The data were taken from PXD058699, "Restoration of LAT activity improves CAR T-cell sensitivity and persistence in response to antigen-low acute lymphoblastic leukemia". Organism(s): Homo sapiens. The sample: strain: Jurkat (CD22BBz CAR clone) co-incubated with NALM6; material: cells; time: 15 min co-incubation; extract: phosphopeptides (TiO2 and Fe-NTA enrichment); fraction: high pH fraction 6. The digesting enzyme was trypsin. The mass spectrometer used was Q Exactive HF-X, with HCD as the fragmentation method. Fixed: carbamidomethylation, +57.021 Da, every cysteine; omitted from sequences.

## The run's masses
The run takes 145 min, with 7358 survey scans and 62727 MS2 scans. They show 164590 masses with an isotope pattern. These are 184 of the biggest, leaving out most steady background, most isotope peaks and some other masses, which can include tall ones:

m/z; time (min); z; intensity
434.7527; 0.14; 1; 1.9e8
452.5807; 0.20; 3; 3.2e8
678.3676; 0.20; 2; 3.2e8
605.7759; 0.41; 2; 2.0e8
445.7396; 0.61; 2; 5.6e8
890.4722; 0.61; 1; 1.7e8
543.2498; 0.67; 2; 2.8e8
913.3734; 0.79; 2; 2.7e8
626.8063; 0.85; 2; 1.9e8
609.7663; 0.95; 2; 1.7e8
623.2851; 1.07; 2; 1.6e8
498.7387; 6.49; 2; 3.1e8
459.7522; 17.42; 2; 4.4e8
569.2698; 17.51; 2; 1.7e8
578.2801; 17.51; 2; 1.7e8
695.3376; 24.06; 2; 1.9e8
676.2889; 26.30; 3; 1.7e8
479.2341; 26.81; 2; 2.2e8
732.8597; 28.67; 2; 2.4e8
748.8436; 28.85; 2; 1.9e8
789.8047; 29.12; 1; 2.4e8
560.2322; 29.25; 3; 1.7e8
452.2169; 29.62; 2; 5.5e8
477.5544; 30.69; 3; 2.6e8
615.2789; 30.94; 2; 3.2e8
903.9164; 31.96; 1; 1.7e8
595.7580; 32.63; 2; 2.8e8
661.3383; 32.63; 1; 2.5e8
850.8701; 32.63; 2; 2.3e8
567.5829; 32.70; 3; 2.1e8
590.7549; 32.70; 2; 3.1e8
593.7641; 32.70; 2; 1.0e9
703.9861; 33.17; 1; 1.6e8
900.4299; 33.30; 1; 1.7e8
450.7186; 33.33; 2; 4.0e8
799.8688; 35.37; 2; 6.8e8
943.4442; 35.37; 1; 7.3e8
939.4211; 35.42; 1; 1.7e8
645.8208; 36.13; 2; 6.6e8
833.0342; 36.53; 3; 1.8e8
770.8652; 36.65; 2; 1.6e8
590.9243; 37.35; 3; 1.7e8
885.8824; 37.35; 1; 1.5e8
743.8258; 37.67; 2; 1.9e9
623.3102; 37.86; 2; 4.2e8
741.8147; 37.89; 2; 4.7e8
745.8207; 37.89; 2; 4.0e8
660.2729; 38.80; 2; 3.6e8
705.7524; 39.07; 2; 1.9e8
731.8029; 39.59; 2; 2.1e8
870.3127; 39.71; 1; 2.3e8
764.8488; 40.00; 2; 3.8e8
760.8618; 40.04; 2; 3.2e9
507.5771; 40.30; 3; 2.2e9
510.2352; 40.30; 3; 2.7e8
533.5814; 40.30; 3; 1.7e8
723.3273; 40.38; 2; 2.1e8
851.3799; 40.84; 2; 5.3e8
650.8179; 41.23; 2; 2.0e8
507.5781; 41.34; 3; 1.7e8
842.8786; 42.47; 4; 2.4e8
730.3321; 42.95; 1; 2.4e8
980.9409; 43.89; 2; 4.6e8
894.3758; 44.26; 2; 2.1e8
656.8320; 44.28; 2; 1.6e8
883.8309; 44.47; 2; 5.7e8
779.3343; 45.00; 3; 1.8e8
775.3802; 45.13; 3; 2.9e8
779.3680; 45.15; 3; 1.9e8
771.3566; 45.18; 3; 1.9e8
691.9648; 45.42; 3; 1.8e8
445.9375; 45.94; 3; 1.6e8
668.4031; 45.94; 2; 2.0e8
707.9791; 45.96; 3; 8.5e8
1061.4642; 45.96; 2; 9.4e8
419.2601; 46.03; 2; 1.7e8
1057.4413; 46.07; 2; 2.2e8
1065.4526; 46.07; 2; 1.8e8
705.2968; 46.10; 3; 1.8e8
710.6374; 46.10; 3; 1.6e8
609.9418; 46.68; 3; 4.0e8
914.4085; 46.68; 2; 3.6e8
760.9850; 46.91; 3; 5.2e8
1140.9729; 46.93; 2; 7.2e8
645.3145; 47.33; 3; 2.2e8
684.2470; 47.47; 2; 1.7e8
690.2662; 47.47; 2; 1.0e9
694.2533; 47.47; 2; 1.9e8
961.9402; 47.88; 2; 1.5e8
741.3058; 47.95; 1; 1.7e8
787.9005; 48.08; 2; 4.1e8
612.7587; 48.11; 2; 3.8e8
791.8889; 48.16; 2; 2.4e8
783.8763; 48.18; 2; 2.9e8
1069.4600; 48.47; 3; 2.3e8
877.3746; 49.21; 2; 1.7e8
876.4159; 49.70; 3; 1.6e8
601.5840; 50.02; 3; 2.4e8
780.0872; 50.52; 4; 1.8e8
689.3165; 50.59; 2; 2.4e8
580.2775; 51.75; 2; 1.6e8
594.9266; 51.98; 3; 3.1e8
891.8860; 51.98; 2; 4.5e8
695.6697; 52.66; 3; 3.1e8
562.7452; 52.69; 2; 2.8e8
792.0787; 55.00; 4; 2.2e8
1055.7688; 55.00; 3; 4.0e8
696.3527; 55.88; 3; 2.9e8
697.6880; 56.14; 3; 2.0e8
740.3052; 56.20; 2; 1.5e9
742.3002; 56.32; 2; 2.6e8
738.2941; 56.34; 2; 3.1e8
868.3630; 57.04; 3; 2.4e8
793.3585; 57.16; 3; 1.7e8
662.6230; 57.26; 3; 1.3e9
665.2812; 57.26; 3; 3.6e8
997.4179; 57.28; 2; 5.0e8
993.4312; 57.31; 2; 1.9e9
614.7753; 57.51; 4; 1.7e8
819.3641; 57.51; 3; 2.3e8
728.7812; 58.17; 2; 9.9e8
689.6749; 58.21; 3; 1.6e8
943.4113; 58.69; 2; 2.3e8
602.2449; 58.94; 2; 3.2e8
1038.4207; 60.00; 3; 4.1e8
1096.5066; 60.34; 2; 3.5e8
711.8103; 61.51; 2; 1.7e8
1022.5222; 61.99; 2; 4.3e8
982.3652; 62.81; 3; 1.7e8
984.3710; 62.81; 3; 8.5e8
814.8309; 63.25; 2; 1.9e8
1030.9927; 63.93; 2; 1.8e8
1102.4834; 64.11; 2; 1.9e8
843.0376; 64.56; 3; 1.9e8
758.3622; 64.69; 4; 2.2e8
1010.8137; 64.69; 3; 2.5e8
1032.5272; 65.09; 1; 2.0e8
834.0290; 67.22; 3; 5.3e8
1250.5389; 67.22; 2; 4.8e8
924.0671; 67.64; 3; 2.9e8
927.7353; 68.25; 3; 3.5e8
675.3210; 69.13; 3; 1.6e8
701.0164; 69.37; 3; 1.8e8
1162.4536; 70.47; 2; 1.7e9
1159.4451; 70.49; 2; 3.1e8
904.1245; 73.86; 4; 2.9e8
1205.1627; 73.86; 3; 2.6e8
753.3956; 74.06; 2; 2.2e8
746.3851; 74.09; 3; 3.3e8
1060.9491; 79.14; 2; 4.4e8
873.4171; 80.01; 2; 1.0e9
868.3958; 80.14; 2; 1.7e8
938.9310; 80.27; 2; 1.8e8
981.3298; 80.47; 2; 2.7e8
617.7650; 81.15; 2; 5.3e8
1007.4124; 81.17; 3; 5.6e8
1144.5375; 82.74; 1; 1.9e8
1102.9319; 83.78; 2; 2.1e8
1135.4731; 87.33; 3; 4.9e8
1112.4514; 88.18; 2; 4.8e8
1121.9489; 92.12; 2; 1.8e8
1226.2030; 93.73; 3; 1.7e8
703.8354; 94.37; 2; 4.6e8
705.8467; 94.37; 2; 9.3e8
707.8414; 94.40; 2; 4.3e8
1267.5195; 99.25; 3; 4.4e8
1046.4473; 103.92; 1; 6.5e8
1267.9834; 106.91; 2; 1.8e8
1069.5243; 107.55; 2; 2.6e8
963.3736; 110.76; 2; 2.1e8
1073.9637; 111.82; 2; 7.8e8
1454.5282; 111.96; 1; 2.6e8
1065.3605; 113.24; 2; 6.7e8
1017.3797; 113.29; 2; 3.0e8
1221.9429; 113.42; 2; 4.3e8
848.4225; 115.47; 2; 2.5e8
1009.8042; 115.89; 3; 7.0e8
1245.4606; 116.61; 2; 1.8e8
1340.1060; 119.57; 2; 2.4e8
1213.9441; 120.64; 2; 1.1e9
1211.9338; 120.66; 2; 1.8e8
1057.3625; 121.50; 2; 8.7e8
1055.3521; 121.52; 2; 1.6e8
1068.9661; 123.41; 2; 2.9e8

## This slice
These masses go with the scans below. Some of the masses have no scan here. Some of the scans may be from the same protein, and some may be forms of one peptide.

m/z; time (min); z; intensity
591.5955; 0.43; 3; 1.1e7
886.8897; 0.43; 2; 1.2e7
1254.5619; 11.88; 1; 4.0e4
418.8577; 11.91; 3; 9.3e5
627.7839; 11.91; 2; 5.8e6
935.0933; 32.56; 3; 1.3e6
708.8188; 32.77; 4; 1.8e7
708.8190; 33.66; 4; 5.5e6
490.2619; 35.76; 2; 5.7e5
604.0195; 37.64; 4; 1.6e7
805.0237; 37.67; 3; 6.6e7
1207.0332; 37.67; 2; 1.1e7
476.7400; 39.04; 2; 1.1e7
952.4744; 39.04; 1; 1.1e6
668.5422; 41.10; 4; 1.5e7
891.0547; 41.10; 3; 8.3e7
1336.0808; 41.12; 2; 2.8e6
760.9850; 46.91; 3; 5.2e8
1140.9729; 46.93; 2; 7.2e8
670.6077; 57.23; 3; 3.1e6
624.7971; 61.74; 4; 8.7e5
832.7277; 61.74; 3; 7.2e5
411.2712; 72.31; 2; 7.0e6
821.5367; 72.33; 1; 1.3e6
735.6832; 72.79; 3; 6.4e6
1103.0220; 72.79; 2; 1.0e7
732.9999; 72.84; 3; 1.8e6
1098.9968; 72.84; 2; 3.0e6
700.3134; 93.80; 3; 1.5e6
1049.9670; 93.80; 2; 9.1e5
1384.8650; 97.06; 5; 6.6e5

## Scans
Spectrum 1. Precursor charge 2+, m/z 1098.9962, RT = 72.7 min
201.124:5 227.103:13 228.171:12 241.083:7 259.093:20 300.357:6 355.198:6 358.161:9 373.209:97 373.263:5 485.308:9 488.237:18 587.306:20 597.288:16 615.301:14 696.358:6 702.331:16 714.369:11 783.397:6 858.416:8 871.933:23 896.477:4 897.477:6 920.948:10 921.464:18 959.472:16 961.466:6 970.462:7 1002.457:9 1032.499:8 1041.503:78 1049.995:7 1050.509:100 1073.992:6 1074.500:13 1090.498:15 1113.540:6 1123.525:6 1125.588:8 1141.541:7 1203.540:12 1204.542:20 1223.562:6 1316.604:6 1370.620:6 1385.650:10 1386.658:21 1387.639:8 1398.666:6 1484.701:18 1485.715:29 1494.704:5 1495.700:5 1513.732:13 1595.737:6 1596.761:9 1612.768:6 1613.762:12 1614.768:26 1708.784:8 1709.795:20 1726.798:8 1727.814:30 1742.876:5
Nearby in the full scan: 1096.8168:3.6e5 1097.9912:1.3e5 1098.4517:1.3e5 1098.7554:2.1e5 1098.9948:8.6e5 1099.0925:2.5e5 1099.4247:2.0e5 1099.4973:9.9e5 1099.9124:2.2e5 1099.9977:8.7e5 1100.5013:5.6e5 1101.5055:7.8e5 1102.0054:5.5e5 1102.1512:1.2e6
Ion assignments:
373.209,y3+ +PEK
488.237,y4+ +D
587.306,y5+ +V
702.331,y6+ +D
858.416,y8+ +GV
959.472,y9+ +T
1074.500,y10+ +D
1203.540,y11+ +E
259.093,b2+ +EE
358.161,b3+ +V
615.301,b5+ +KE
714.369,b6+ +V
355.198,y3-H2O+
1385.650,y13-H3PO4+
1484.701,y14-H3PO4+
1613.762,y15-H3PO4+
241.083,b2-H2O+
597.288,b5-H2O+
696.358,b6-H2O+
783.397,b7-H3PO4+
896.477,b8-H3PO4+
1726.798,b16-H3PO4+
1049.995,p-H3PO4++
227.103,int. PE
228.171,int. VK
1485.715,y14-H3PO4+ isotope
Proposed sequence: EEVKEVS(+79.97)IEDTGVDVDPEK
Est. probability: 0.99

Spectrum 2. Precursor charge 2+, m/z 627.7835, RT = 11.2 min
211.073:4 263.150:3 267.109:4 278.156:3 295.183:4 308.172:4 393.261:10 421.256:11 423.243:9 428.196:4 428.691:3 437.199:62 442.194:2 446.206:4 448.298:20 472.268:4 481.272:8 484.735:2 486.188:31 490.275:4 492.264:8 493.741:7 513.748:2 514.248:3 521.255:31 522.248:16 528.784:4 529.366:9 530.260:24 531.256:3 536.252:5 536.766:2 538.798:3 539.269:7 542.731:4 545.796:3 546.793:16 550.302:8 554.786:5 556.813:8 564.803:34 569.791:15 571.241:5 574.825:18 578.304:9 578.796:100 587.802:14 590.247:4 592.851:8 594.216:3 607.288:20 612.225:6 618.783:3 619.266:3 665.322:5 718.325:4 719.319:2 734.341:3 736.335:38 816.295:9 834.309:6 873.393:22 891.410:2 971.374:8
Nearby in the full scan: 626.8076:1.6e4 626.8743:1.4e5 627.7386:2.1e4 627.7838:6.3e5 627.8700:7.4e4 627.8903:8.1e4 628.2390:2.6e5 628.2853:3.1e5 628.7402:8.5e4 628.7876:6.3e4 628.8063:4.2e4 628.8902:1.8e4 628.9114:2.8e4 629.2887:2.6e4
Ion assignments:
295.183,y2+ +NR(+6.02)
423.243,y3+ +Q
590.247,y4+ +S(+79.97)
834.309,y6+ +ED
971.374,y7+ +H
486.188,y7++
542.731,y8++ +I
571.241,y9++ +G
421.256,b4+
550.302,b5+ +E
665.322,b6+ +D
278.156,y2-NH3+
492.264,y4-H3PO4+
607.288,y5-H3PO4+
736.335,y6-H3PO4+
816.295,y6-H2O+
873.393,y7-H3PO4+
437.199,y7-H3PO4++
493.741,y8-H3PO4++
522.248,y9-H3PO4++
734.341,b7-H3PO4+
393.261,a4+
578.796,p-H3PO4++
618.783,p-H2O++
619.266,p-NH3++
267.109,int. HE
308.172,int. GIH
Proposed sequence: LGIHEDS(+79.97)QNR(+6.02)
Est. probability: 0.99

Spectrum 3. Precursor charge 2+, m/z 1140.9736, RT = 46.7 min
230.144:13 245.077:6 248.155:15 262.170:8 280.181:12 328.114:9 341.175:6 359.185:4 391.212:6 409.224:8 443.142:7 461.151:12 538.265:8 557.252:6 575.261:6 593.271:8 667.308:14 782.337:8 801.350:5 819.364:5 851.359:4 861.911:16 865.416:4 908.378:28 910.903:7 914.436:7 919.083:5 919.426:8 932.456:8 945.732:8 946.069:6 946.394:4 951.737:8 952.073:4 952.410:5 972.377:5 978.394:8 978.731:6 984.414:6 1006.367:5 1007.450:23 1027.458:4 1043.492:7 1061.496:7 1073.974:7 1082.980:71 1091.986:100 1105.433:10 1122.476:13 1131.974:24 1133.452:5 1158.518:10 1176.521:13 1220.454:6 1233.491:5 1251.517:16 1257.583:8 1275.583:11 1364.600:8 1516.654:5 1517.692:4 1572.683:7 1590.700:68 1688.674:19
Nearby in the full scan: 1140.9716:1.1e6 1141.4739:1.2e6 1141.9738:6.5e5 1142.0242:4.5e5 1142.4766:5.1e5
Ion assignments:
280.181,y2+ +EK(+4.03)
409.224,y3+ +E
538.265,y4+ +E
667.308,y5+ +E
782.337,y6+ +D
1006.367,y8+ +GS(+79.97)
1105.433,y9+ +V
1220.454,y10+ +D
1688.674,y14+
910.903,y15++ +K(+4.03)
461.151,b4+
593.271,b5+ +K(+4.03)
819.364,b7+ +PE
932.456,b8+ +I
1061.496,b9+ +E
1176.521,b10+ +D
1275.583,b11+ +V
262.170,y2-H2O+
391.212,y3-H2O+
851.359,y7-H3PO4+
908.378,y8-H3PO4+
1007.450,y9-H3PO4+
1122.476,y10-H3PO4+
1251.517,y11-H3PO4+
1364.600,y12-H3PO4+
1590.700,y14-H3PO4+
861.911,y15-H3PO4++
919.426,y16-H3PO4++
1027.458,y18-H3PO4++
328.114,b3-H2O+
443.142,b4-H2O+
575.261,b5-H2O+
801.350,b7-H2O+
914.436,b8-H2O+
1043.492,b9-H2O+
1158.518,b10-H2O+
1257.583,b11-H2O+
1516.654,b14-H3PO4+
952.410,b17-H3PO4++
1091.986,p-H3PO4++
1131.974,p-H2O++
245.077,int. ED
248.155,int. DK(+4.03)
Proposed sequence: ESEDK(+4.03)PEIEDVGS(+79.97)DEEEEK(+4.03)
Est. probability: 0.99

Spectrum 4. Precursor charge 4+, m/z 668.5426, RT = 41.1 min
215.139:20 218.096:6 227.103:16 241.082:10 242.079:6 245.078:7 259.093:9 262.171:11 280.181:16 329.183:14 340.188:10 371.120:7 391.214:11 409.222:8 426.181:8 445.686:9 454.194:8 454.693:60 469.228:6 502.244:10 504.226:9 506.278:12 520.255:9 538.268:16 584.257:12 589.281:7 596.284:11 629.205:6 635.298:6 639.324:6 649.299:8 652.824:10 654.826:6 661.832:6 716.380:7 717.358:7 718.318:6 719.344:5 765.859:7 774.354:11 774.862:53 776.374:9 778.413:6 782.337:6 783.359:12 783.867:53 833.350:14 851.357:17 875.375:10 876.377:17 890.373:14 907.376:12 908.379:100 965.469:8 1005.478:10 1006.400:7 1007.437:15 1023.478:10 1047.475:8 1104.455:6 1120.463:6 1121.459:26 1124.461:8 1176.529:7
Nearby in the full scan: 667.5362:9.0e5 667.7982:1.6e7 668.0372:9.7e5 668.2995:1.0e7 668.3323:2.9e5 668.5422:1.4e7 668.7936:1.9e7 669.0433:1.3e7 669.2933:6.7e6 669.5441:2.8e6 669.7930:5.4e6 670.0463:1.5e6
Against scan 3, the neutral mass is about 390.21 Da heavier. The peaks in common include scan 3's y2+, y3+, y4+ and y6+. Shifted by that mass: that scan's b4+ to 851.357 (b7+ here).
Ion assignments:
280.181,y2+ +EK(+4.03)
409.222,y3+ +E
538.268,y4+ +E
782.337,y6+ +DE
259.093,b2+ +EE
391.214,b3+ +K(+4.03)
520.255,b4+ +E
851.357,b7+ +SED
426.181,b7++
661.832,b11++
783.867,b13++ +ED
262.171,y2-H2O+
649.299,y5-H2O+
908.379,y8-H3PO4+
454.693,y8-H3PO4++
504.226,y9-H3PO4++
241.082,b2-H2O+
502.244,b4-H2O+
589.281,b5-H2O+
718.318,b6-H2O+
833.350,b7-H2O+
965.469,b8-H2O+
596.284,b10-H2O++
652.824,b11-H2O++
774.862,b13-H2O++
227.103,int. PE
245.078,int. ED
340.188,int. PEI
469.228,int. PEIE
584.257,int. PEIED
Proposed sequence: EEK(+4.03)ESEDK(+4.03)PEIEDVGS(+79.97)DEEEEK(+4.03)
Est. probability: 0.99

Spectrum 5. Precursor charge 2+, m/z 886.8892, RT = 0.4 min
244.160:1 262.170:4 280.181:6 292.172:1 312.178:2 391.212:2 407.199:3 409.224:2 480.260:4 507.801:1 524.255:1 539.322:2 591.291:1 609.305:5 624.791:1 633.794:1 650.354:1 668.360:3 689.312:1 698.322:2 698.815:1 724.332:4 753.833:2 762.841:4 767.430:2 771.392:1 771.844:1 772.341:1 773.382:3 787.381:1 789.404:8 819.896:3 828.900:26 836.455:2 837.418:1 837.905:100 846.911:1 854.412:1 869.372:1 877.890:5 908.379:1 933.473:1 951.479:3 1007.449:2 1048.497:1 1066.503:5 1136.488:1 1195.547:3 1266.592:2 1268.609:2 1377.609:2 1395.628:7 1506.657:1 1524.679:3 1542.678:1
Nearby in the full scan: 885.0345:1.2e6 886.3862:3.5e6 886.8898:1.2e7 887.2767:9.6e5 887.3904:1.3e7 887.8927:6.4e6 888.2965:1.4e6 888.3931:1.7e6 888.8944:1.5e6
Ion assignments:
280.181,y2+ +EK(+4.03)
409.224,y3+ +E
480.260,y4+ +A
609.305,y5+ +E
724.332,y6+ +D
292.172,b2+ +ER(+6.02)
407.199,b3+ +D
539.322,b4+ +K(+4.03)
668.360,b5+ +E
767.430,b6+ +V
262.170,y2-H2O+
391.212,y3-H2O+
591.291,y5-H2O+
908.379,y8-H3PO4+
1007.449,y9-H3PO4+
1136.488,y10-H3PO4+
1268.609,y11-H3PO4+
773.382,y13-H3PO4++
650.354,b5-H2O+
836.455,b7-H3PO4+
951.479,b8-H3PO4+
1066.503,b9-H3PO4+
1195.547,b10-H3PO4+
1266.592,b11-H3PO4+
633.794,b11-H3PO4++
1395.628,b12-H3PO4+
698.322,b12-H3PO4++
1524.679,b13-H3PO4+
762.841,b13-H3PO4++
837.905,p-H3PO4++
877.890,p-H2O++
Proposed sequence: ER(+6.02)DK(+4.03)EVS(+79.97)DDEAEEK(+4.03)
Est. probability: 0.90

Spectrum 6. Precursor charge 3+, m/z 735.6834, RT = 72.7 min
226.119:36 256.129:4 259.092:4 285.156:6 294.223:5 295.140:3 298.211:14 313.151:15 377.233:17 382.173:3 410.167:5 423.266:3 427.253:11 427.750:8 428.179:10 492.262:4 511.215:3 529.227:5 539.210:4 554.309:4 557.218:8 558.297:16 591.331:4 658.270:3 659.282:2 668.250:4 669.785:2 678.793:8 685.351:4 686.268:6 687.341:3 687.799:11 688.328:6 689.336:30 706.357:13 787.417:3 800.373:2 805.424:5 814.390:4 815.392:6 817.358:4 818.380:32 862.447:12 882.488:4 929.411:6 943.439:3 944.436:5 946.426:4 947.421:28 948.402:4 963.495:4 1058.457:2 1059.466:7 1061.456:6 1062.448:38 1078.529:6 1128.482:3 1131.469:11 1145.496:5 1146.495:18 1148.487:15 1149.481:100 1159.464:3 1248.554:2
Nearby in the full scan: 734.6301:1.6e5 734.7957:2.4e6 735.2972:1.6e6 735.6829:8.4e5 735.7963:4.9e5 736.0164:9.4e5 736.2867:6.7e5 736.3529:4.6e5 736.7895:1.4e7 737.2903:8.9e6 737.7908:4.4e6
Ion assignments:
377.233,y3+ +PEK(+4.03)
492.262,y4+ +D
591.331,y5+ +V
706.357,y6+ +D
805.424,y7+ +V
862.447,y8+ +G
963.495,y9+ +T
1078.529,y10+ +D
259.092,b2+ +EE
689.336,y6-NH3+
787.417,b7-H3PO4+
Proposed sequence: EEVK(+4.03)EVS(+79.97)IEDTGVDVDPEK(+4.03)
Est. probability: 0.99

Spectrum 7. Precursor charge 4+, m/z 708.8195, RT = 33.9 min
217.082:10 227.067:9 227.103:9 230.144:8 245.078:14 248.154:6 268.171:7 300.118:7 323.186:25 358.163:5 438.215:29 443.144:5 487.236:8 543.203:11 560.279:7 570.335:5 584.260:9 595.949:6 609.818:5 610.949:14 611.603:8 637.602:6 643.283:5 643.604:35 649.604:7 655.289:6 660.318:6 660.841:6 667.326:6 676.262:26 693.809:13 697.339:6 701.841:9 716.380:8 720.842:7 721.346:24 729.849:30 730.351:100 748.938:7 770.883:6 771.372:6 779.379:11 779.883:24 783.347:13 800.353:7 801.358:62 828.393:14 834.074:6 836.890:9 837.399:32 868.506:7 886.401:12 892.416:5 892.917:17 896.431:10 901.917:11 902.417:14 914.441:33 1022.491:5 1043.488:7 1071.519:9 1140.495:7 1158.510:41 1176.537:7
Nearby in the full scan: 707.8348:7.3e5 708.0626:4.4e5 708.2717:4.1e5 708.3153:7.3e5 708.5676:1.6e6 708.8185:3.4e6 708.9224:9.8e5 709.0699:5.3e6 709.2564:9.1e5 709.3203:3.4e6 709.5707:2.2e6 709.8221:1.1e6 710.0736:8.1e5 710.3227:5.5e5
Ion assignments:
323.186,y3+ +GDK(+4.03)
438.215,y4+ +D
570.335,y5+ +K(+4.03)
609.818,y10++
667.326,y11++ +D
886.401,y15++
217.082,b2+ +ES
1176.537,b10+
248.154,y2-H2O+
701.841,y12-H3PO4++
730.351,y13-H3PO4++
779.883,y14-H3PO4++
837.399,y15-H3PO4++
901.917,y16-H3PO4++
1071.519,y19-H3PO4++
443.144,b4-H2O+
801.358,b7-H2O+
914.441,b8-H2O+
1043.488,b9-H2O+
1158.510,b10-H2O+
227.067,int. ED-H2O
227.103,int. PE
245.078,int. ED
358.163,int. IED
584.260,int. PEIED
902.417,y16-H3PO4++ isotope
Proposed sequence: ESEDK(+4.03)PEIEDVGS(+79.97)DEEEEK(+4.03)K(+4.03)DGDK(+4.03)
Est. probability: 0.99

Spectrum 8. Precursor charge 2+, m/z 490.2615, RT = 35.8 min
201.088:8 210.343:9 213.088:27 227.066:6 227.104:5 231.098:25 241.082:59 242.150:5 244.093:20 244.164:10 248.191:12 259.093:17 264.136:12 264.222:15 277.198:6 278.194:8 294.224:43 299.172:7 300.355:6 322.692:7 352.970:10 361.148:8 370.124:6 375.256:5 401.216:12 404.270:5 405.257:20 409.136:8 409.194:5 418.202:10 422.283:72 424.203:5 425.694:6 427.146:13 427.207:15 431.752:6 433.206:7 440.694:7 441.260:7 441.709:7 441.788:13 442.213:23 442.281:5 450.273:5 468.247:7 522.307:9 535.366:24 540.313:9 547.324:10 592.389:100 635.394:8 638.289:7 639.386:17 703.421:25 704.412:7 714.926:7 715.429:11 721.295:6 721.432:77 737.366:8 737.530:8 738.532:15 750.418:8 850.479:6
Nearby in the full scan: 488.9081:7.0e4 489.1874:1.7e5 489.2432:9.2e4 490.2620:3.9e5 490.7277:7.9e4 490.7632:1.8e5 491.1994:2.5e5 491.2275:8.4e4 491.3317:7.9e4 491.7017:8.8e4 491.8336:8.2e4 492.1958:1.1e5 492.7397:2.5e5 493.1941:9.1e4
Ion assignments:
294.224,y2+ +LR(+6.02)
422.283,y3+ +Q
535.366,y4+ +L
592.389,y5+ +G
721.432,y6+ +E
850.479,y7+ +E
259.093,b2+ +EE
277.198,y2-NH3+
404.270,y3-H2O+
405.257,y3-NH3+
703.421,y6-H2O+
241.082,b2-H2O+
370.124,b3-H2O+
427.146,b4-H2O+
231.098,a2+
242.150,int. LQ
299.172,int. GLQ
Proposed sequence: EEEGLQLR(+6.02)
Est. probability: 0.50
Lower-ranked matches: EEEGIQLR(+6.02) 0.50

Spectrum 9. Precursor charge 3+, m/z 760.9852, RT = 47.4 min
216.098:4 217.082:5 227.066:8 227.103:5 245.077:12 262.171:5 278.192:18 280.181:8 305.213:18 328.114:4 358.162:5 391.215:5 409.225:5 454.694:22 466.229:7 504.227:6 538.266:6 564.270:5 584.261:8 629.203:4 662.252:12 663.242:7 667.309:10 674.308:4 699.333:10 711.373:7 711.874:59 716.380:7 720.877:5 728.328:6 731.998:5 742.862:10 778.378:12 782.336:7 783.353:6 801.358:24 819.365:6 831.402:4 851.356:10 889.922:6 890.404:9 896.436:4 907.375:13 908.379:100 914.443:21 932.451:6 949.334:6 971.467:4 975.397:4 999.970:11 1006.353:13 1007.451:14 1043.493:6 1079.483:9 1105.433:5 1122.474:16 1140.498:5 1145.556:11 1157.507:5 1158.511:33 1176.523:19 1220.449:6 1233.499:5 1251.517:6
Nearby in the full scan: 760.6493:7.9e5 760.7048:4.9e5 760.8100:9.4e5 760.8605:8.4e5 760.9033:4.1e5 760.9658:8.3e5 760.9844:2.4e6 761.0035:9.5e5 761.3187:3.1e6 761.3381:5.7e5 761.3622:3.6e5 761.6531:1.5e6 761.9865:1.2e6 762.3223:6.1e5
The same neutral mass as scan 3, in a different charge state. Recurring here: that scan's y2+, y3+, y4+, y5+, y6+, y8+, y9+ and y10+.
Ion assignments:
280.181,y2+ +EK(+4.03)
409.225,y3+ +E
538.266,y4+ +E
667.309,y5+ +E
782.336,y6+ +D
949.334,y7+ +S(+79.97)
1006.353,y8+ +G
1105.433,y9+ +V
1220.449,y10+ +D
217.082,b2+ +ES
819.365,b7+
932.451,b8+ +I
1176.523,b10+ +ED
262.171,y2-H2O+
391.215,y3-H2O+
851.356,y7-H3PO4+
908.379,y8-H3PO4+
454.694,y8-H3PO4++
1007.451,y9-H3PO4+
504.227,y9-H3PO4++
1122.474,y10-H3PO4+
1251.517,y11-H3PO4+
328.114,b3-H2O+
801.358,b7-H2O+
914.443,b8-H2O+
1043.493,b9-H2O+
1158.511,b10-H2O+
728.328,p-H3PO4+++
227.066,int. ED-H2O
227.103,int. PE
245.077,int. ED
358.162,int. IED
584.261,int. PEIED
Proposed sequence: ESEDK(+4.03)PEIEDVGS(+79.97)DEEEEK(+4.03)
Est. probability: 0.99

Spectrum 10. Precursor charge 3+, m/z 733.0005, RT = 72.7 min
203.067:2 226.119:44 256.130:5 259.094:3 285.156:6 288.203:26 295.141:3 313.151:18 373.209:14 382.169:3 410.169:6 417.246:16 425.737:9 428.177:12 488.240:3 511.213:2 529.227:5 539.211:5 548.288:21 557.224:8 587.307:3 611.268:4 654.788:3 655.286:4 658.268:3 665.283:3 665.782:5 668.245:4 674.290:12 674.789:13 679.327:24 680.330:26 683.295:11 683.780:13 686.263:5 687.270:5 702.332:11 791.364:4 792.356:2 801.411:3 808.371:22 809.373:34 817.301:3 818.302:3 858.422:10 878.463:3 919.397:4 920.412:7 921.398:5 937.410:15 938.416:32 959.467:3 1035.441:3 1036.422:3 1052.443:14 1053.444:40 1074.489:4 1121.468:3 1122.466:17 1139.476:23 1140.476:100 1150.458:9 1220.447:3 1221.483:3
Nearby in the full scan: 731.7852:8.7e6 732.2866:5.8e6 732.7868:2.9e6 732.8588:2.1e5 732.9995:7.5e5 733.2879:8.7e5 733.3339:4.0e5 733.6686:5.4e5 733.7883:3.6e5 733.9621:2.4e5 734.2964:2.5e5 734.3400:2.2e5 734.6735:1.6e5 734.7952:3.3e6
The same neutral mass as scan 1, in a different charge state and at about the same time. The peaks in common include that scan's b2+, y3+, y4+, y5+, y6+, y8+, y9+ and y10+.
Ion assignments:
373.209,y3+ +PEK
488.240,y4+ +D
587.307,y5+ +V
702.332,y6+ +D
801.411,y7+ +V
858.422,y8+ +G
959.467,y9+ +T
1074.489,y10+ +D
920.412,y16++
259.094,b2+ +EE
1221.483,b10-NH3+
Proposed sequence: EEVKEVS(+79.97)IEDTGVDVDPEK
Est. probability: 0.90

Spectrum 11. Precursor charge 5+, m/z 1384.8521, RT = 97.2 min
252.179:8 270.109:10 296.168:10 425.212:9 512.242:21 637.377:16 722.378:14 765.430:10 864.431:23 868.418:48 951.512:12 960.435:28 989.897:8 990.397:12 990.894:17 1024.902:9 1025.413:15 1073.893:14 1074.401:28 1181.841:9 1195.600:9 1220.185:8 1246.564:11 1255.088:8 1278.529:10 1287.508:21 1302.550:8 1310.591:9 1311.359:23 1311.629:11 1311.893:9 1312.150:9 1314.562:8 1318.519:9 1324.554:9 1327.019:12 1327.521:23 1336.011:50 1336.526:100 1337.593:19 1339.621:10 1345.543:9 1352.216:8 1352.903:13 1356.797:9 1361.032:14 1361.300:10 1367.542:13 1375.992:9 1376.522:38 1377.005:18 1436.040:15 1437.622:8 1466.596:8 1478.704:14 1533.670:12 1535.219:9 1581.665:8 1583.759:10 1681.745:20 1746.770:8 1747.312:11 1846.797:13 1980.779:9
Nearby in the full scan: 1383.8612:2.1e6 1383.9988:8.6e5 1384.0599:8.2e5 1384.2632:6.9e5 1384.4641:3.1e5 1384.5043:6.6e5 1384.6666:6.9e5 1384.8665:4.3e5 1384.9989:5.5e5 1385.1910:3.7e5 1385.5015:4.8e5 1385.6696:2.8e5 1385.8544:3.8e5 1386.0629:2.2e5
Ion assignments: -
Proposed sequence: no reliable match

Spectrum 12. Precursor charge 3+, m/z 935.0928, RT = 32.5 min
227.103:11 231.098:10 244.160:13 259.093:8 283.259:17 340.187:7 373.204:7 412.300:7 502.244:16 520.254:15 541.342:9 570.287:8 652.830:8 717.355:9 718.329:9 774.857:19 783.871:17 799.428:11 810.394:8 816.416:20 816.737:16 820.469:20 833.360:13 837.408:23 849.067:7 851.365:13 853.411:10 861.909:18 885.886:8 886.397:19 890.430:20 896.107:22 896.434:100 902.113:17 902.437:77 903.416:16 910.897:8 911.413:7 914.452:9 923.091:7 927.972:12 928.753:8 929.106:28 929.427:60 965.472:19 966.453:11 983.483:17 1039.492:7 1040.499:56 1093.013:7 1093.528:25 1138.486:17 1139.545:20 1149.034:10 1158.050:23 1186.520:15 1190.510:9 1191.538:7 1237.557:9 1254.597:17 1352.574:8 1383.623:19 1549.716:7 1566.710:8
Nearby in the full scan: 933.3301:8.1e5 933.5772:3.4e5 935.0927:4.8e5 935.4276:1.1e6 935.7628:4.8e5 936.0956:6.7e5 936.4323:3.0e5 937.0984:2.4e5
Relative to scan 4, the neutral mass is about 132.12 Da heavier. Recurring here: that scan's b2+, b4+, b7+ and b13++. Moved by the same mass: that scan's y2+ to 412.300 (y3+ here), y3+ to 541.342 (y4+ here), y6+ to 914.452 (y7+ here).
Ion assignments:
283.259,y2+ +K(+4.03)K(+4.03)
412.300,y3+ +E
541.342,y4+ +E
799.428,y6+ +EE
914.452,y7+ +D
1138.486,y9+ +GS(+79.97)
1237.557,y10+ +V
1352.574,y11+ +D
910.897,y15++
849.067,y21+++
259.093,b2+ +EE
520.254,b4+ +K(+4.03)E
851.365,b7+ +SED
983.483,b8+ +K(+4.03)
1566.710,b13+
783.871,b13++
861.909,b15++ +VG
896.434,y7-H2O+
1040.499,y9-H3PO4+
1139.545,y10-H3PO4+
570.287,y10-H3PO4++
1254.597,y11-H3PO4+
1383.623,y12-H3PO4+
927.972,y16-H3PO4++
1093.528,y19-H3PO4++
1158.050,y20-H3PO4++
373.204,b3-H2O+
502.244,b4-H2O+
718.329,b6-H2O+
833.360,b7-H2O+
965.472,b8-H2O+
966.453,b8-NH3+
1191.538,b10-H2O+
652.830,b11-H2O++
717.355,b12-H2O++
1549.716,b13-NH3+
774.857,b13-H2O++
853.411,b15-NH3++
231.098,a2+
902.437,p-H3PO4+++
929.106,p-H2O+++
929.427,p-NH3+++
227.103,int. PE
340.187,int. PEI
Proposed sequence: EEK(+4.03)ESEDK(+4.03)PEIEDVGS(+79.97)DEEEEK(+4.03)K(+4.03)
Est. probability: 0.99

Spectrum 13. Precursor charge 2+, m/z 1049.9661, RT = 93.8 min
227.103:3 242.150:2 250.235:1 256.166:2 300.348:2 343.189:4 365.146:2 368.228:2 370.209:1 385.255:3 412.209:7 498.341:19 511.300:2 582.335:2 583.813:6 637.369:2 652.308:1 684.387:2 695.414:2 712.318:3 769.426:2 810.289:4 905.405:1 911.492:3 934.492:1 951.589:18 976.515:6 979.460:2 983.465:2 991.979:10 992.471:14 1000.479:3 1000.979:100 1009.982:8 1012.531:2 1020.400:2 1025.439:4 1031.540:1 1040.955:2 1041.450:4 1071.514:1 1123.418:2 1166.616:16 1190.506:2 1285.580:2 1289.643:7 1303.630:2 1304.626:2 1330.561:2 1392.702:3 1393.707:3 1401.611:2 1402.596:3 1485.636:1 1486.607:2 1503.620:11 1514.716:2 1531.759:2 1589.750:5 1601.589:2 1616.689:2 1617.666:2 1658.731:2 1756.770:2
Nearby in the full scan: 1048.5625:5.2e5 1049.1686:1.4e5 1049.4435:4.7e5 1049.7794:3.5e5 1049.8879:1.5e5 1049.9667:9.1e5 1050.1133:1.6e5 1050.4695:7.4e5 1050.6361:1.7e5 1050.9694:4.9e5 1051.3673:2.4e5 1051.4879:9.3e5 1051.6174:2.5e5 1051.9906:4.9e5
Ion assignments:
385.255,y3+ +PLR
498.341,y4+ +L
976.515,y8+
1289.643,y11+ +PTD
1589.750,y14+ +GNE
1756.770,y15+ +S(+79.97)
343.189,b2+ +RW
810.289,b6+
1123.418,b9+ +PTD
1601.589,b13+
368.228,y3-NH3+
1514.716,y13-H2O+
412.209,b3-H3PO4+
712.318,b6-H3PO4+
1025.439,b9-H3PO4+
1503.620,b13-H3PO4+
1616.689,b14-H3PO4+
1000.979,p-H3PO4++
1040.955,p-H2O++
1041.450,p-NH3++
227.103,int. EP
Proposed sequence: RWS(+79.97)GNEPTDEFSDLPLR
Est. probability: 0.90

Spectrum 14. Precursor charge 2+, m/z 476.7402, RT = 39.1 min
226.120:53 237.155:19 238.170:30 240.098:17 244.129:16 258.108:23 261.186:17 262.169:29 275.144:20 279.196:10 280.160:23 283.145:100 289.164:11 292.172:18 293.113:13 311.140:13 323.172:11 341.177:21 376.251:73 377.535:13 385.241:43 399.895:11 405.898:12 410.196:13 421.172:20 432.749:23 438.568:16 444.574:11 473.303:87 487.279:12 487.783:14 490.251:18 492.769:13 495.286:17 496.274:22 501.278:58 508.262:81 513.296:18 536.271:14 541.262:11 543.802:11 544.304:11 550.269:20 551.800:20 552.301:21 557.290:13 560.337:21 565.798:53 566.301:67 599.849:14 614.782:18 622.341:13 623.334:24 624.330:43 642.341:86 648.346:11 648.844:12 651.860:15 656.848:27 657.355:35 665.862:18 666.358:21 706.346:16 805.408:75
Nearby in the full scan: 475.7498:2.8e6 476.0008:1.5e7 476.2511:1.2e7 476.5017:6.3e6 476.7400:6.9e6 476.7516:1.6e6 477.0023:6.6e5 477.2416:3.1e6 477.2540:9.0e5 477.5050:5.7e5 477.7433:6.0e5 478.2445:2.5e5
Ion assignments:
238.170,y2+ +SK(+4.03)
385.241,y3+ +F
513.296,y4+ +Q
642.341,y5+ +E
805.408,y6+ +Y
311.140,b2+ +FY
495.286,y4-H2O+
496.274,y4-NH3+
624.330,y5-H2O+
283.145,a2+
421.172,int. YEQ
Proposed sequence: FYEQFSK(+4.03)
Est. probability: 0.99

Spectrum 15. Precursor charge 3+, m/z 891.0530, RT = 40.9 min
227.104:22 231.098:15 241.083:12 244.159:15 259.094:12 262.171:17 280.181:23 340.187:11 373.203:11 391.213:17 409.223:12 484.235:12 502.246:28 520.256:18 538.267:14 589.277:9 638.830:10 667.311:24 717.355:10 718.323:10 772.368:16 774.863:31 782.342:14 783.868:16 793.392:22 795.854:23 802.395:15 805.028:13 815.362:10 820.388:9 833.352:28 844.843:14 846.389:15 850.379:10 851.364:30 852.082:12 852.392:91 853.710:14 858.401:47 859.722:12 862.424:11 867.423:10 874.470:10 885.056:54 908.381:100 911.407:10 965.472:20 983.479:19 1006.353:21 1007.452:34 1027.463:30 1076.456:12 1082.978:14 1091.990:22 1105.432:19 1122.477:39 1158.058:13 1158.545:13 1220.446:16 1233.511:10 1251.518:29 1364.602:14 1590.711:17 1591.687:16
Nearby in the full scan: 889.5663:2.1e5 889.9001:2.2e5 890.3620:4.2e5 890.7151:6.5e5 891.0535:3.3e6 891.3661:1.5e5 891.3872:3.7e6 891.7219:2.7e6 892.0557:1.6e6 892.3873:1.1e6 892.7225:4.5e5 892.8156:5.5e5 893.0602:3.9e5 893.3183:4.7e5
The same neutral mass as scan 4, at another charge and at about the same time. The peaks in common include that scan's b3+, b4+, b7+, b13++, y2+, y3+, y4+ and y6+.
Ion assignments:
280.181,y2+ +EK(+4.03)
409.223,y3+ +E
538.267,y4+ +E
667.311,y5+ +E
782.342,y6+ +D
1006.353,y8+ +GS(+79.97)
1105.432,y9+ +V
1220.446,y10+ +D
844.843,y14++
1076.456,y18++
805.028,y20+++ +K(+4.03)E
259.094,b2+ +EE
391.213,b3+ +K(+4.03)
520.256,b4+ +E
851.364,b7+ +SED
983.479,b8+ +K(+4.03)
783.868,b13++
262.171,y2-H2O+
908.381,y8-H3PO4+
1007.452,y9-H3PO4+
1122.477,y10-H3PO4+
1251.518,y11-H3PO4+
1364.602,y12-H3PO4+
1590.711,y14-H3PO4+
795.854,y14-H3PO4++
1027.463,y18-H3PO4++
1091.990,y19-H3PO4++
1158.058,y20-H3PO4++
241.083,b2-H2O+
373.203,b3-H2O+
502.246,b4-H2O+
589.277,b5-H2O+
718.323,b6-H2O+
833.352,b7-H2O+
965.472,b8-H2O+
717.355,b12-H2O++
774.863,b13-H2O++
1082.978,b19-H3PO4++
231.098,a2+
858.401,p-H3PO4+++
885.056,p-H2O+++
227.104,int. PE
340.187,int. PEI
Proposed sequence: EEK(+4.03)ESEDK(+4.03)PEIEDVGS(+79.97)DEEEEK(+4.03)
Est. probability: 0.99

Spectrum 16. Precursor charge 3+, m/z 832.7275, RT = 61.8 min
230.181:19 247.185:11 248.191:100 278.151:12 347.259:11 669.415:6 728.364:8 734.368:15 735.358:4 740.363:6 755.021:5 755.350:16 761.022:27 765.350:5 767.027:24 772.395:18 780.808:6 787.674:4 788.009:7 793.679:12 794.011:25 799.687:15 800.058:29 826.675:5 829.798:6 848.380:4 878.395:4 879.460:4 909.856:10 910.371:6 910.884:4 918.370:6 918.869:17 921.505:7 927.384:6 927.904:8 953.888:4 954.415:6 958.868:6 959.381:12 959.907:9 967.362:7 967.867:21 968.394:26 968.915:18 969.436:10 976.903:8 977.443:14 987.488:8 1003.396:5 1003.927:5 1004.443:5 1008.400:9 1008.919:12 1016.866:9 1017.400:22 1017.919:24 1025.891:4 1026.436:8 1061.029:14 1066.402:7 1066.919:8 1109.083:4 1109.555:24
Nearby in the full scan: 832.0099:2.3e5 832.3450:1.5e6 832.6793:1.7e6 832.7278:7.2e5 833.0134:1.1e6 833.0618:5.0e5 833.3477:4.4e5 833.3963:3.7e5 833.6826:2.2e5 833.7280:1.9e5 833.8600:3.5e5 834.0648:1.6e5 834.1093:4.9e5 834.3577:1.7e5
Ion assignments:
669.415,y6+
921.505,y8+ +HD
879.460,y15++
987.488,y17++ +SE
1061.029,y18++ +F
1109.555,y19++ +P
772.395,y20+++ +P
278.151,b3-H3PO4+
Proposed sequence: T(+79.97)PPFSESEEQLHLHDAGMK(+4.03)PR(+6.02)
Est. probability: 0.85

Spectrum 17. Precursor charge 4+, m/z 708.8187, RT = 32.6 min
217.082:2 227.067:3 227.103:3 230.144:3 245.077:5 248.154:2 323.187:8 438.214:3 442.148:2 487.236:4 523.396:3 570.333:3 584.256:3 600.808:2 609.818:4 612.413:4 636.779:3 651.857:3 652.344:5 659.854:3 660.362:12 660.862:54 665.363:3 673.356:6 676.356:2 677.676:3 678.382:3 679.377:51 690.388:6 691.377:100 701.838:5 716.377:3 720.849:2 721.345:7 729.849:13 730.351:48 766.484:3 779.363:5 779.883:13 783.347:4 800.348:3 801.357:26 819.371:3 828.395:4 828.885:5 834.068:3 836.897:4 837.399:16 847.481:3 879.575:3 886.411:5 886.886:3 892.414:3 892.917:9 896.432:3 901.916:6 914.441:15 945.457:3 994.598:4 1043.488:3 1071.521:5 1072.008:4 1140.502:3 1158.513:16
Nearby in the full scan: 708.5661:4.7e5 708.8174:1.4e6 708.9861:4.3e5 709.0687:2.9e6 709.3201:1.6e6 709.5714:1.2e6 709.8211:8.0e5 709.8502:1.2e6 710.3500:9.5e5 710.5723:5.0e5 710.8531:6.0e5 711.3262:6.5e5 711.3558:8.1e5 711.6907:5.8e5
Same precursor as scan 7. Shared peaks include that scan's b2+, y3+, y4+, y5+ and y10++.
Ion assignments:
323.187,y3+ +GDK(+4.03)
438.214,y4+ +D
570.333,y5+ +K(+4.03)
609.818,y10++
217.082,b2+ +ES
819.371,b7+
248.154,y2-H2O+
600.808,y10-H2O++
701.838,y12-H3PO4++
730.351,y13-H3PO4++
779.883,y14-H3PO4++
837.399,y15-H3PO4++
901.916,y16-H3PO4++
1071.521,y19-H3PO4++
801.357,b7-H2O+
914.441,b8-H2O+
1043.488,b9-H2O+
1158.513,b10-H2O+
584.256,int. PEIED
Proposed sequence: ESEDK(+4.03)PEIEDVGS(+79.97)DEEEEK(+4.03)K(+4.03)DGDK(+4.03)
Est. probability: 0.99

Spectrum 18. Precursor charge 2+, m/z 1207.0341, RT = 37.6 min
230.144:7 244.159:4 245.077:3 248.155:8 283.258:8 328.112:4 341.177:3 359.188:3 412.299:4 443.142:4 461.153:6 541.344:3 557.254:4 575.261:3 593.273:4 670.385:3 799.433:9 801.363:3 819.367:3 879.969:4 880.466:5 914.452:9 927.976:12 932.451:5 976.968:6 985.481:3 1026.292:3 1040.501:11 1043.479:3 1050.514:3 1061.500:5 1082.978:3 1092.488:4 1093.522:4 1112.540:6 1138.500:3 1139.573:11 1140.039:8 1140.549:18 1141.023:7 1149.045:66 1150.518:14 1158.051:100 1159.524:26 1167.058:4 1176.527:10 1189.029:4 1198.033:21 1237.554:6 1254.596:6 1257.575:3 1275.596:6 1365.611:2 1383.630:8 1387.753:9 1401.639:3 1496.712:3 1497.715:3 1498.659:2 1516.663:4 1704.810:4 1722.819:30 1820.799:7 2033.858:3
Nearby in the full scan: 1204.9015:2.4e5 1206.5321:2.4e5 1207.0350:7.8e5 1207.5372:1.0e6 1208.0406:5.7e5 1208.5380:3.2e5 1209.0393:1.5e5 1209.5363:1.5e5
Against scan 9, this peptide measures about 132.12 Da heavier. Shared peaks include scan 9's b7+, b8+ and b10+. Moved by the same mass: scan 9's y2+ to 412.299 (y3+ here), y3+ to 541.344 (y4+ here), y4+ to 670.385 (y5+ here), y5+ to 799.433 (y6+ here), y6+ to 914.452 (y7+ here).
Ion assignments:
283.258,y2+ +K(+4.03)K(+4.03)
412.299,y3+ +E
541.344,y4+ +E
670.385,y5+ +E
799.433,y6+ +E
914.452,y7+ +D
1237.554,y10+ +VGS(+79.97)
1820.799,y15+
976.968,y16++ +K(+4.03)
461.153,b4+
593.273,b5+ +K(+4.03)
819.367,b7+ +PE
932.451,b8+ +I
1061.500,b9+ +E
1176.527,b10+ +D
1275.596,b11+ +V
1040.501,y9-H3PO4+
1139.573,y10-H3PO4+
1254.596,y11-H3PO4+
1383.630,y12-H3PO4+
1496.712,y13-H3PO4+
1722.819,y15-H3PO4+
927.976,y16-H3PO4++
985.481,y17-H3PO4++
1093.522,y19-H3PO4++
328.112,b3-H2O+
443.142,b4-H2O+
575.261,b5-H2O+
801.363,b7-H2O+
1043.479,b9-H2O+
1257.575,b11-H2O+
1401.639,b13-H3PO4+
1516.663,b14-H3PO4+
1082.978,b19-H3PO4++
1158.051,p-H3PO4++
1198.033,p-H2O++
245.077,int. ED
248.155,int. DK(+4.03)
1497.715,y13-H3PO4+ isotope
Proposed sequence: ESEDK(+4.03)PEIEDVGS(+79.97)DEEEEK(+4.03)K(+4.03)
Est. probability: 0.99

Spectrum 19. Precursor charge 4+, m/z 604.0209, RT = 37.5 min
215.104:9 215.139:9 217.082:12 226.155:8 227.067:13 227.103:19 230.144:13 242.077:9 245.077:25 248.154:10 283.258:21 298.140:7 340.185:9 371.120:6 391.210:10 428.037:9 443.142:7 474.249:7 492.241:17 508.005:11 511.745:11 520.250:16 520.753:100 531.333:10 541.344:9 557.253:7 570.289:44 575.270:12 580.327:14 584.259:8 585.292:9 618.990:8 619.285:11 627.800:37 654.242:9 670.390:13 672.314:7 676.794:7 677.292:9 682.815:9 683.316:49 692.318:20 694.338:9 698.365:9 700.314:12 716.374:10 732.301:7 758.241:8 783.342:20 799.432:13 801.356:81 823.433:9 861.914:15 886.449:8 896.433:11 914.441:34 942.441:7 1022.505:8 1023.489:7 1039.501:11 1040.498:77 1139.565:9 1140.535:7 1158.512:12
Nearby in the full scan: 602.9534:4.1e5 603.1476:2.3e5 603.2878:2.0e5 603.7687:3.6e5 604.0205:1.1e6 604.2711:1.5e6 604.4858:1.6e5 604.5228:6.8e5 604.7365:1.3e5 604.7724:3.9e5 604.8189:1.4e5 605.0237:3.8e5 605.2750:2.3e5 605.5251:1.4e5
The same neutral mass as scan 18, at another charge and at about the same time. Shared peaks include that scan's y2+, y4+, y5+ and y6+.
Ion assignments:
283.258,y2+ +K(+4.03)K(+4.03)
541.344,y4+ +EE
670.390,y5+ +E
799.432,y6+ +E
619.285,y10++
676.794,y11++ +D
217.082,b2+ +ES
391.210,y6-H2O++
896.433,y7-H2O+
492.241,y8-H3PO4++
1040.498,y9-H3PO4+
520.753,y9-H3PO4++
1139.565,y10-H3PO4+
570.289,y10-H3PO4++
627.800,y11-H3PO4++
692.318,y12-H3PO4++
732.301,y12-H2O++
861.914,y15-H3PO4++
443.142,b4-H2O+
575.270,b5-H2O+
672.314,b6-H2O+
801.356,b7-H2O+
1158.512,b10-H2O+
215.104,int. DV
227.067,int. ED-H2O
227.103,int. PE
245.077,int. ED
248.154,int. DK(+4.03)
340.185,int. PEI
474.249,int. EDK(+4.03)P
584.259,int. PEIED
677.292,y11++ isotope
Proposed sequence: ESEDK(+4.03)PEIEDVGS(+79.97)DEEEEK(+4.03)K(+4.03)
Est. probability: 0.99

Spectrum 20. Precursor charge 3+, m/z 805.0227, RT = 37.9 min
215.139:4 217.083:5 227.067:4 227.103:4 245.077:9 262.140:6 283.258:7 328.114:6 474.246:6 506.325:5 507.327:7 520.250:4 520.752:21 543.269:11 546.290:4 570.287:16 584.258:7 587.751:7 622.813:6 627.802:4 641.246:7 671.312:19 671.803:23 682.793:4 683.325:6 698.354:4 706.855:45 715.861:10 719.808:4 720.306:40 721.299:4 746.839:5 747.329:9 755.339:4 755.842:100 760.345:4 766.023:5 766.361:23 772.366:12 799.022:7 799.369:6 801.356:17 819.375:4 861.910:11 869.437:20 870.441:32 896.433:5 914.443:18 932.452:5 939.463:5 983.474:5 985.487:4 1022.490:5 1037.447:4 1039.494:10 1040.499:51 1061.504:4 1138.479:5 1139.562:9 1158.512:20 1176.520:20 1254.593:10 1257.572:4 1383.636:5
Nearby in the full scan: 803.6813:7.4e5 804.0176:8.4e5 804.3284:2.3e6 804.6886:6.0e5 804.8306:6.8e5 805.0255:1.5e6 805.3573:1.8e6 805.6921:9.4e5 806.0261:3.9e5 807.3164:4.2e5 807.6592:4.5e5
The same neutral mass as scan 18, at another charge and at about the same time. Shared peaks include scan 18's b7+, b8+, b9+, b10+ and y2+.
Ion assignments:
283.258,y2+ +K(+4.03)K(+4.03)
1138.479,y9+
217.083,b2+ +ES
819.375,b7+
932.452,b8+ +I
1061.504,b9+ +E
1176.520,b10+ +D
896.433,y7-H2O+
983.474,y8-H3PO4+
1040.499,y9-H3PO4+
520.752,y9-H3PO4++
1139.562,y10-H3PO4+
570.287,y10-H3PO4++
1254.593,y11-H3PO4+
627.802,y11-H3PO4++
1383.636,y12-H3PO4+
861.910,y15-H3PO4++
985.487,y17-H3PO4++
328.114,b3-H2O+
801.356,b7-H2O+
1158.512,b10-H2O+
1257.572,b11-H2O+
772.366,p-H3PO4+++
799.022,p-H2O+++
584.258,int. PEIED
683.325,int. PEIEDV
Proposed sequence: ESEDK(+4.03)PEIEDVGS(+79.97)DEEEEK(+4.03)K(+4.03)
Est. probability: 0.99

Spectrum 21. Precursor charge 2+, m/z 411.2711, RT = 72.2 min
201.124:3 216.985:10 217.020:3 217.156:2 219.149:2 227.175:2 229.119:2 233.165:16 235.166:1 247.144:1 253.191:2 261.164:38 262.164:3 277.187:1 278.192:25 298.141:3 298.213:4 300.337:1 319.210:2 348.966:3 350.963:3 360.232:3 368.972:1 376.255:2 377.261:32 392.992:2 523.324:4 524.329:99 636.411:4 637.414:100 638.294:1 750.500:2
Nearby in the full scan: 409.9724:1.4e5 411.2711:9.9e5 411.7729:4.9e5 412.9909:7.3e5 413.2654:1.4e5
Ion assignments:
278.192,y2+ +PR(+6.02)
377.261,y3+ +V
524.329,y4+ +F
637.414,y5+ +L
319.210,y5++
750.500,y6+ +L
298.213,b3+ +ALL
261.164,y2-NH3+
360.232,y3-NH3+
219.149,int. FV-CO
227.175,int. LL
247.144,int. FV
Proposed sequence: ALLFVPR(+6.02)
Est. probability: 0.95

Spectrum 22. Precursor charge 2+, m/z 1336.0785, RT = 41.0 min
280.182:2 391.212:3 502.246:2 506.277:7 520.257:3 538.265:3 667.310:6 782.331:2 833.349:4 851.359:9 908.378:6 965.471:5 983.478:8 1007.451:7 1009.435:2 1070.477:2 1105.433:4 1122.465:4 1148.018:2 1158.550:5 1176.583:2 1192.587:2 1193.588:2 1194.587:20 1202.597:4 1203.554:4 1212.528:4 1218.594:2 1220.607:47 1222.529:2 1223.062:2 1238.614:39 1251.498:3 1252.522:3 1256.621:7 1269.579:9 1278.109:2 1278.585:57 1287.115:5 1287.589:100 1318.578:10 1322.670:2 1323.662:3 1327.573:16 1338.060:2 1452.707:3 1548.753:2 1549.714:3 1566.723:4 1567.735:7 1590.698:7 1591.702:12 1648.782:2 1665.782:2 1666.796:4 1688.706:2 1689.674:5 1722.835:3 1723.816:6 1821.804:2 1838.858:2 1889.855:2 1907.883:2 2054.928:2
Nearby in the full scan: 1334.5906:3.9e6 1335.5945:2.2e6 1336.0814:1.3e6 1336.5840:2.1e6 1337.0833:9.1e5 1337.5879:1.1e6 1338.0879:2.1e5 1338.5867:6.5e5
Same neutral mass as scan 4, in a different charge state and at about the same time. The peaks in common include scan 4's b3+, b4+, b7+, y2+, y4+ and y6+.
Ion assignments:
280.182,y2+ +EK(+4.03)
538.265,y4+ +EE
667.310,y5+ +E
782.331,y6+ +D
1105.433,y9+ +VGS(+79.97)
1688.706,y14+
391.212,b3+ +EEK(+4.03)
520.257,b4+ +E
851.359,b7+ +SED
983.478,b8+ +K(+4.03)
1322.670,b11+ +PEI
1566.723,b13+ +ED
1665.782,b14+ +V
1722.835,b15+ +G
908.378,y8-H3PO4+
1007.451,y9-H3PO4+
1122.465,y10-H3PO4+
1251.498,y11-H3PO4+
1590.698,y14-H3PO4+
502.246,b4-H2O+
833.349,b7-H2O+
965.471,b8-H2O+
1549.714,b13-NH3+
1648.782,b14-NH3+
1327.573,p-NH3++
1323.662,b11+ isotope
1591.702,y14-H3PO4+ isotope
1666.796,b14+ isotope
Proposed sequence: EEK(+4.03)ESEDK(+4.03)PEIEDVGS(+79.97)DEEEEK(+4.03)
Est. probability: 0.99

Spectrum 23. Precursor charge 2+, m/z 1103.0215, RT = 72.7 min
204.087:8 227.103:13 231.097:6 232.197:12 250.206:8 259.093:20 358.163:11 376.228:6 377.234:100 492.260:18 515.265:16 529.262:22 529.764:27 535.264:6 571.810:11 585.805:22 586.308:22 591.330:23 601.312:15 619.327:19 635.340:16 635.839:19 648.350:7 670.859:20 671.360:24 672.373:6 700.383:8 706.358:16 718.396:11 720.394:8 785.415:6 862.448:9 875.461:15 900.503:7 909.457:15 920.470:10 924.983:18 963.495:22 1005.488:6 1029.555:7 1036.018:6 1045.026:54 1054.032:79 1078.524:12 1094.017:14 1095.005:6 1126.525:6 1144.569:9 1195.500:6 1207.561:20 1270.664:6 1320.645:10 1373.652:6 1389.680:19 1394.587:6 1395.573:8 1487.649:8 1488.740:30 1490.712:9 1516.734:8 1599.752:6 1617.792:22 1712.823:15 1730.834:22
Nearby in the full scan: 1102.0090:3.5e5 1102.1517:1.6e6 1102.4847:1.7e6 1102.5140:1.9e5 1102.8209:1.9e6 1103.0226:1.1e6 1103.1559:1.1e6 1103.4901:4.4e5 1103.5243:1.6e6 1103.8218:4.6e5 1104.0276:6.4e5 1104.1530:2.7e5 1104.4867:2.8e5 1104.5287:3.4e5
The same neutral mass as scan 6, at another charge and at about the same time. The peaks in common include that scan's b2+, y3+, y4+, y5+, y6+, y8+, y9+ and y10+.
Ion assignments:
377.234,y3+ +PEK(+4.03)
492.260,y4+ +D
591.330,y5+ +V
706.358,y6+ +D
862.448,y8+ +GV
963.495,y9+ +T
1078.524,y10+ +D
1207.561,y11+ +E
1320.645,y12+ +I
1487.649,y13+ +S(+79.97)
259.093,b2+ +EE
358.163,b3+ +V
619.327,b5+ +K(+4.03)E
718.396,b6+ +V
1389.680,y13-H3PO4+
1488.740,y14-H3PO4+
1617.792,y15-H3PO4+
875.461,y16-H3PO4++
924.983,y17-H3PO4++
601.312,b5-H2O+
700.383,b6-H2O+
900.503,b8-H3PO4+
1144.569,b10-H3PO4+
1516.734,b14-H3PO4+
1730.834,b16-H3PO4+
231.097,a2+
1054.032,p-H3PO4++
1094.017,p-H2O++
227.103,int. PE
232.197,int. VK(+4.03)
Proposed sequence: EEVK(+4.03)EVS(+79.97)IEDTGVDVDPEK(+4.03)
Est. probability: 0.99

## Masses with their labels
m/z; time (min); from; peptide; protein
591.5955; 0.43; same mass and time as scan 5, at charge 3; ER(+6.02)DK(+4.03)EVS(+79.97)DDEAEEK(+4.03); HSP90AA1
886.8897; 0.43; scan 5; ER(+6.02)DK(+4.03)EVS(+79.97)DDEAEEK(+4.03); HSP90AA1
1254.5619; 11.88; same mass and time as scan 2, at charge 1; LGIHEDS(+79.97)QNR(+6.02); HSP90AA1
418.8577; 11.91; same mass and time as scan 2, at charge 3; LGIHEDS(+79.97)QNR(+6.02); HSP90AA1
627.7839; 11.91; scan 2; LGIHEDS(+79.97)QNR(+6.02); HSP90AA1
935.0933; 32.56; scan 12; EEK(+4.03)ESEDK(+4.03)PEIEDVGS(+79.97)DEEEEK(+4.03)K(+4.03); HSP90AA1
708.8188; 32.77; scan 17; ESEDK(+4.03)PEIEDVGS(+79.97)DEEEEK(+4.03)K(+4.03)DGDK(+4.03); HSP90AA1
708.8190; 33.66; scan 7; ESEDK(+4.03)PEIEDVGS(+79.97)DEEEEK(+4.03)K(+4.03)DGDK(+4.03); HSP90AA1
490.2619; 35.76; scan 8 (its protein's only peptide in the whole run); EEEGLQLR(+6.02) (I or L uncertain); KPNA1 (or a close relative) (rests on one peptide)
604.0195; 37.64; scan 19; ESEDK(+4.03)PEIEDVGS(+79.97)DEEEEK(+4.03)K(+4.03); HSP90AA1
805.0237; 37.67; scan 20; ESEDK(+4.03)PEIEDVGS(+79.97)DEEEEK(+4.03)K(+4.03); HSP90AA1
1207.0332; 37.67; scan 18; ESEDK(+4.03)PEIEDVGS(+79.97)DEEEEK(+4.03)K(+4.03); HSP90AA1
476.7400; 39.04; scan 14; FYEQFSK(+4.03); HSP90AA1
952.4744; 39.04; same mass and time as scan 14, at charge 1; FYEQFSK(+4.03); HSP90AA1
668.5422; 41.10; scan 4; EEK(+4.03)ESEDK(+4.03)PEIEDVGS(+79.97)DEEEEK(+4.03); HSP90AA1
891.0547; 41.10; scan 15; EEK(+4.03)ESEDK(+4.03)PEIEDVGS(+79.97)DEEEEK(+4.03); HSP90AA1
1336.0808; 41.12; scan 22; EEK(+4.03)ESEDK(+4.03)PEIEDVGS(+79.97)DEEEEK(+4.03); HSP90AA1
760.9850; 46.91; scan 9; ESEDK(+4.03)PEIEDVGS(+79.97)DEEEEK(+4.03); HSP90AA1
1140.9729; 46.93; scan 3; ESEDK(+4.03)PEIEDVGS(+79.97)DEEEEK(+4.03); HSP90AA1
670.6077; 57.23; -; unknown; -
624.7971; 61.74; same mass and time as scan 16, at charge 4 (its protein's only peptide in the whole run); T(+79.97)PPFSESEEQLHLHDAGMK(+4.03)PR(+6.02); CCDC50 (rests on one peptide)
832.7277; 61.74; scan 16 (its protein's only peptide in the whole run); T(+79.97)PPFSESEEQLHLHDAGMK(+4.03)PR(+6.02); CCDC50 (rests on one peptide)
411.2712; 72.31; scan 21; ALLFVPR(+6.02); HSP90AA1 (or a close relative)
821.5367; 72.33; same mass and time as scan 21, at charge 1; ALLFVPR(+6.02); HSP90AA1 (or a close relative)
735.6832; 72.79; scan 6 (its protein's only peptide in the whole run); EEVK(+4.03)EVS(+79.97)IEDTGVDVDPEK(+4.03); CKAP2 (rests on one peptide)
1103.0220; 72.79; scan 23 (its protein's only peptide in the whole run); EEVK(+4.03)EVS(+79.97)IEDTGVDVDPEK(+4.03); CKAP2 (rests on one peptide)
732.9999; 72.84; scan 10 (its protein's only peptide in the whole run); EEVKEVS(+79.97)IEDTGVDVDPEK; CKAP2 (rests on one peptide)
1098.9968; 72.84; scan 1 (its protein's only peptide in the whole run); EEVKEVS(+79.97)IEDTGVDVDPEK; CKAP2 (rests on one peptide)
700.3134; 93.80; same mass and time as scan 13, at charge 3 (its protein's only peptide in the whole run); RWS(+79.97)GNEPTDEFSDLPLR; LRCH3 (rests on one peptide)
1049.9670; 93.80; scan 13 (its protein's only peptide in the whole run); RWS(+79.97)GNEPTDEFSDLPLR; LRCH3 (rests on one peptide)
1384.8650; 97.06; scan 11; unknown; -

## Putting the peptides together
- Scans 2, 3, 4, 5, 7, 9, 12, 14, 15, 17, 18, 19, 20, 21 and 22: 9 peptides of Heat shock protein HSP 90-alpha (HSP90AA1, P07900). These scans cover residues 225-238, 248-274, 339-345, 437-443 and 447-456 of its 732 residues. 1 of the peptides could also come from a close relative.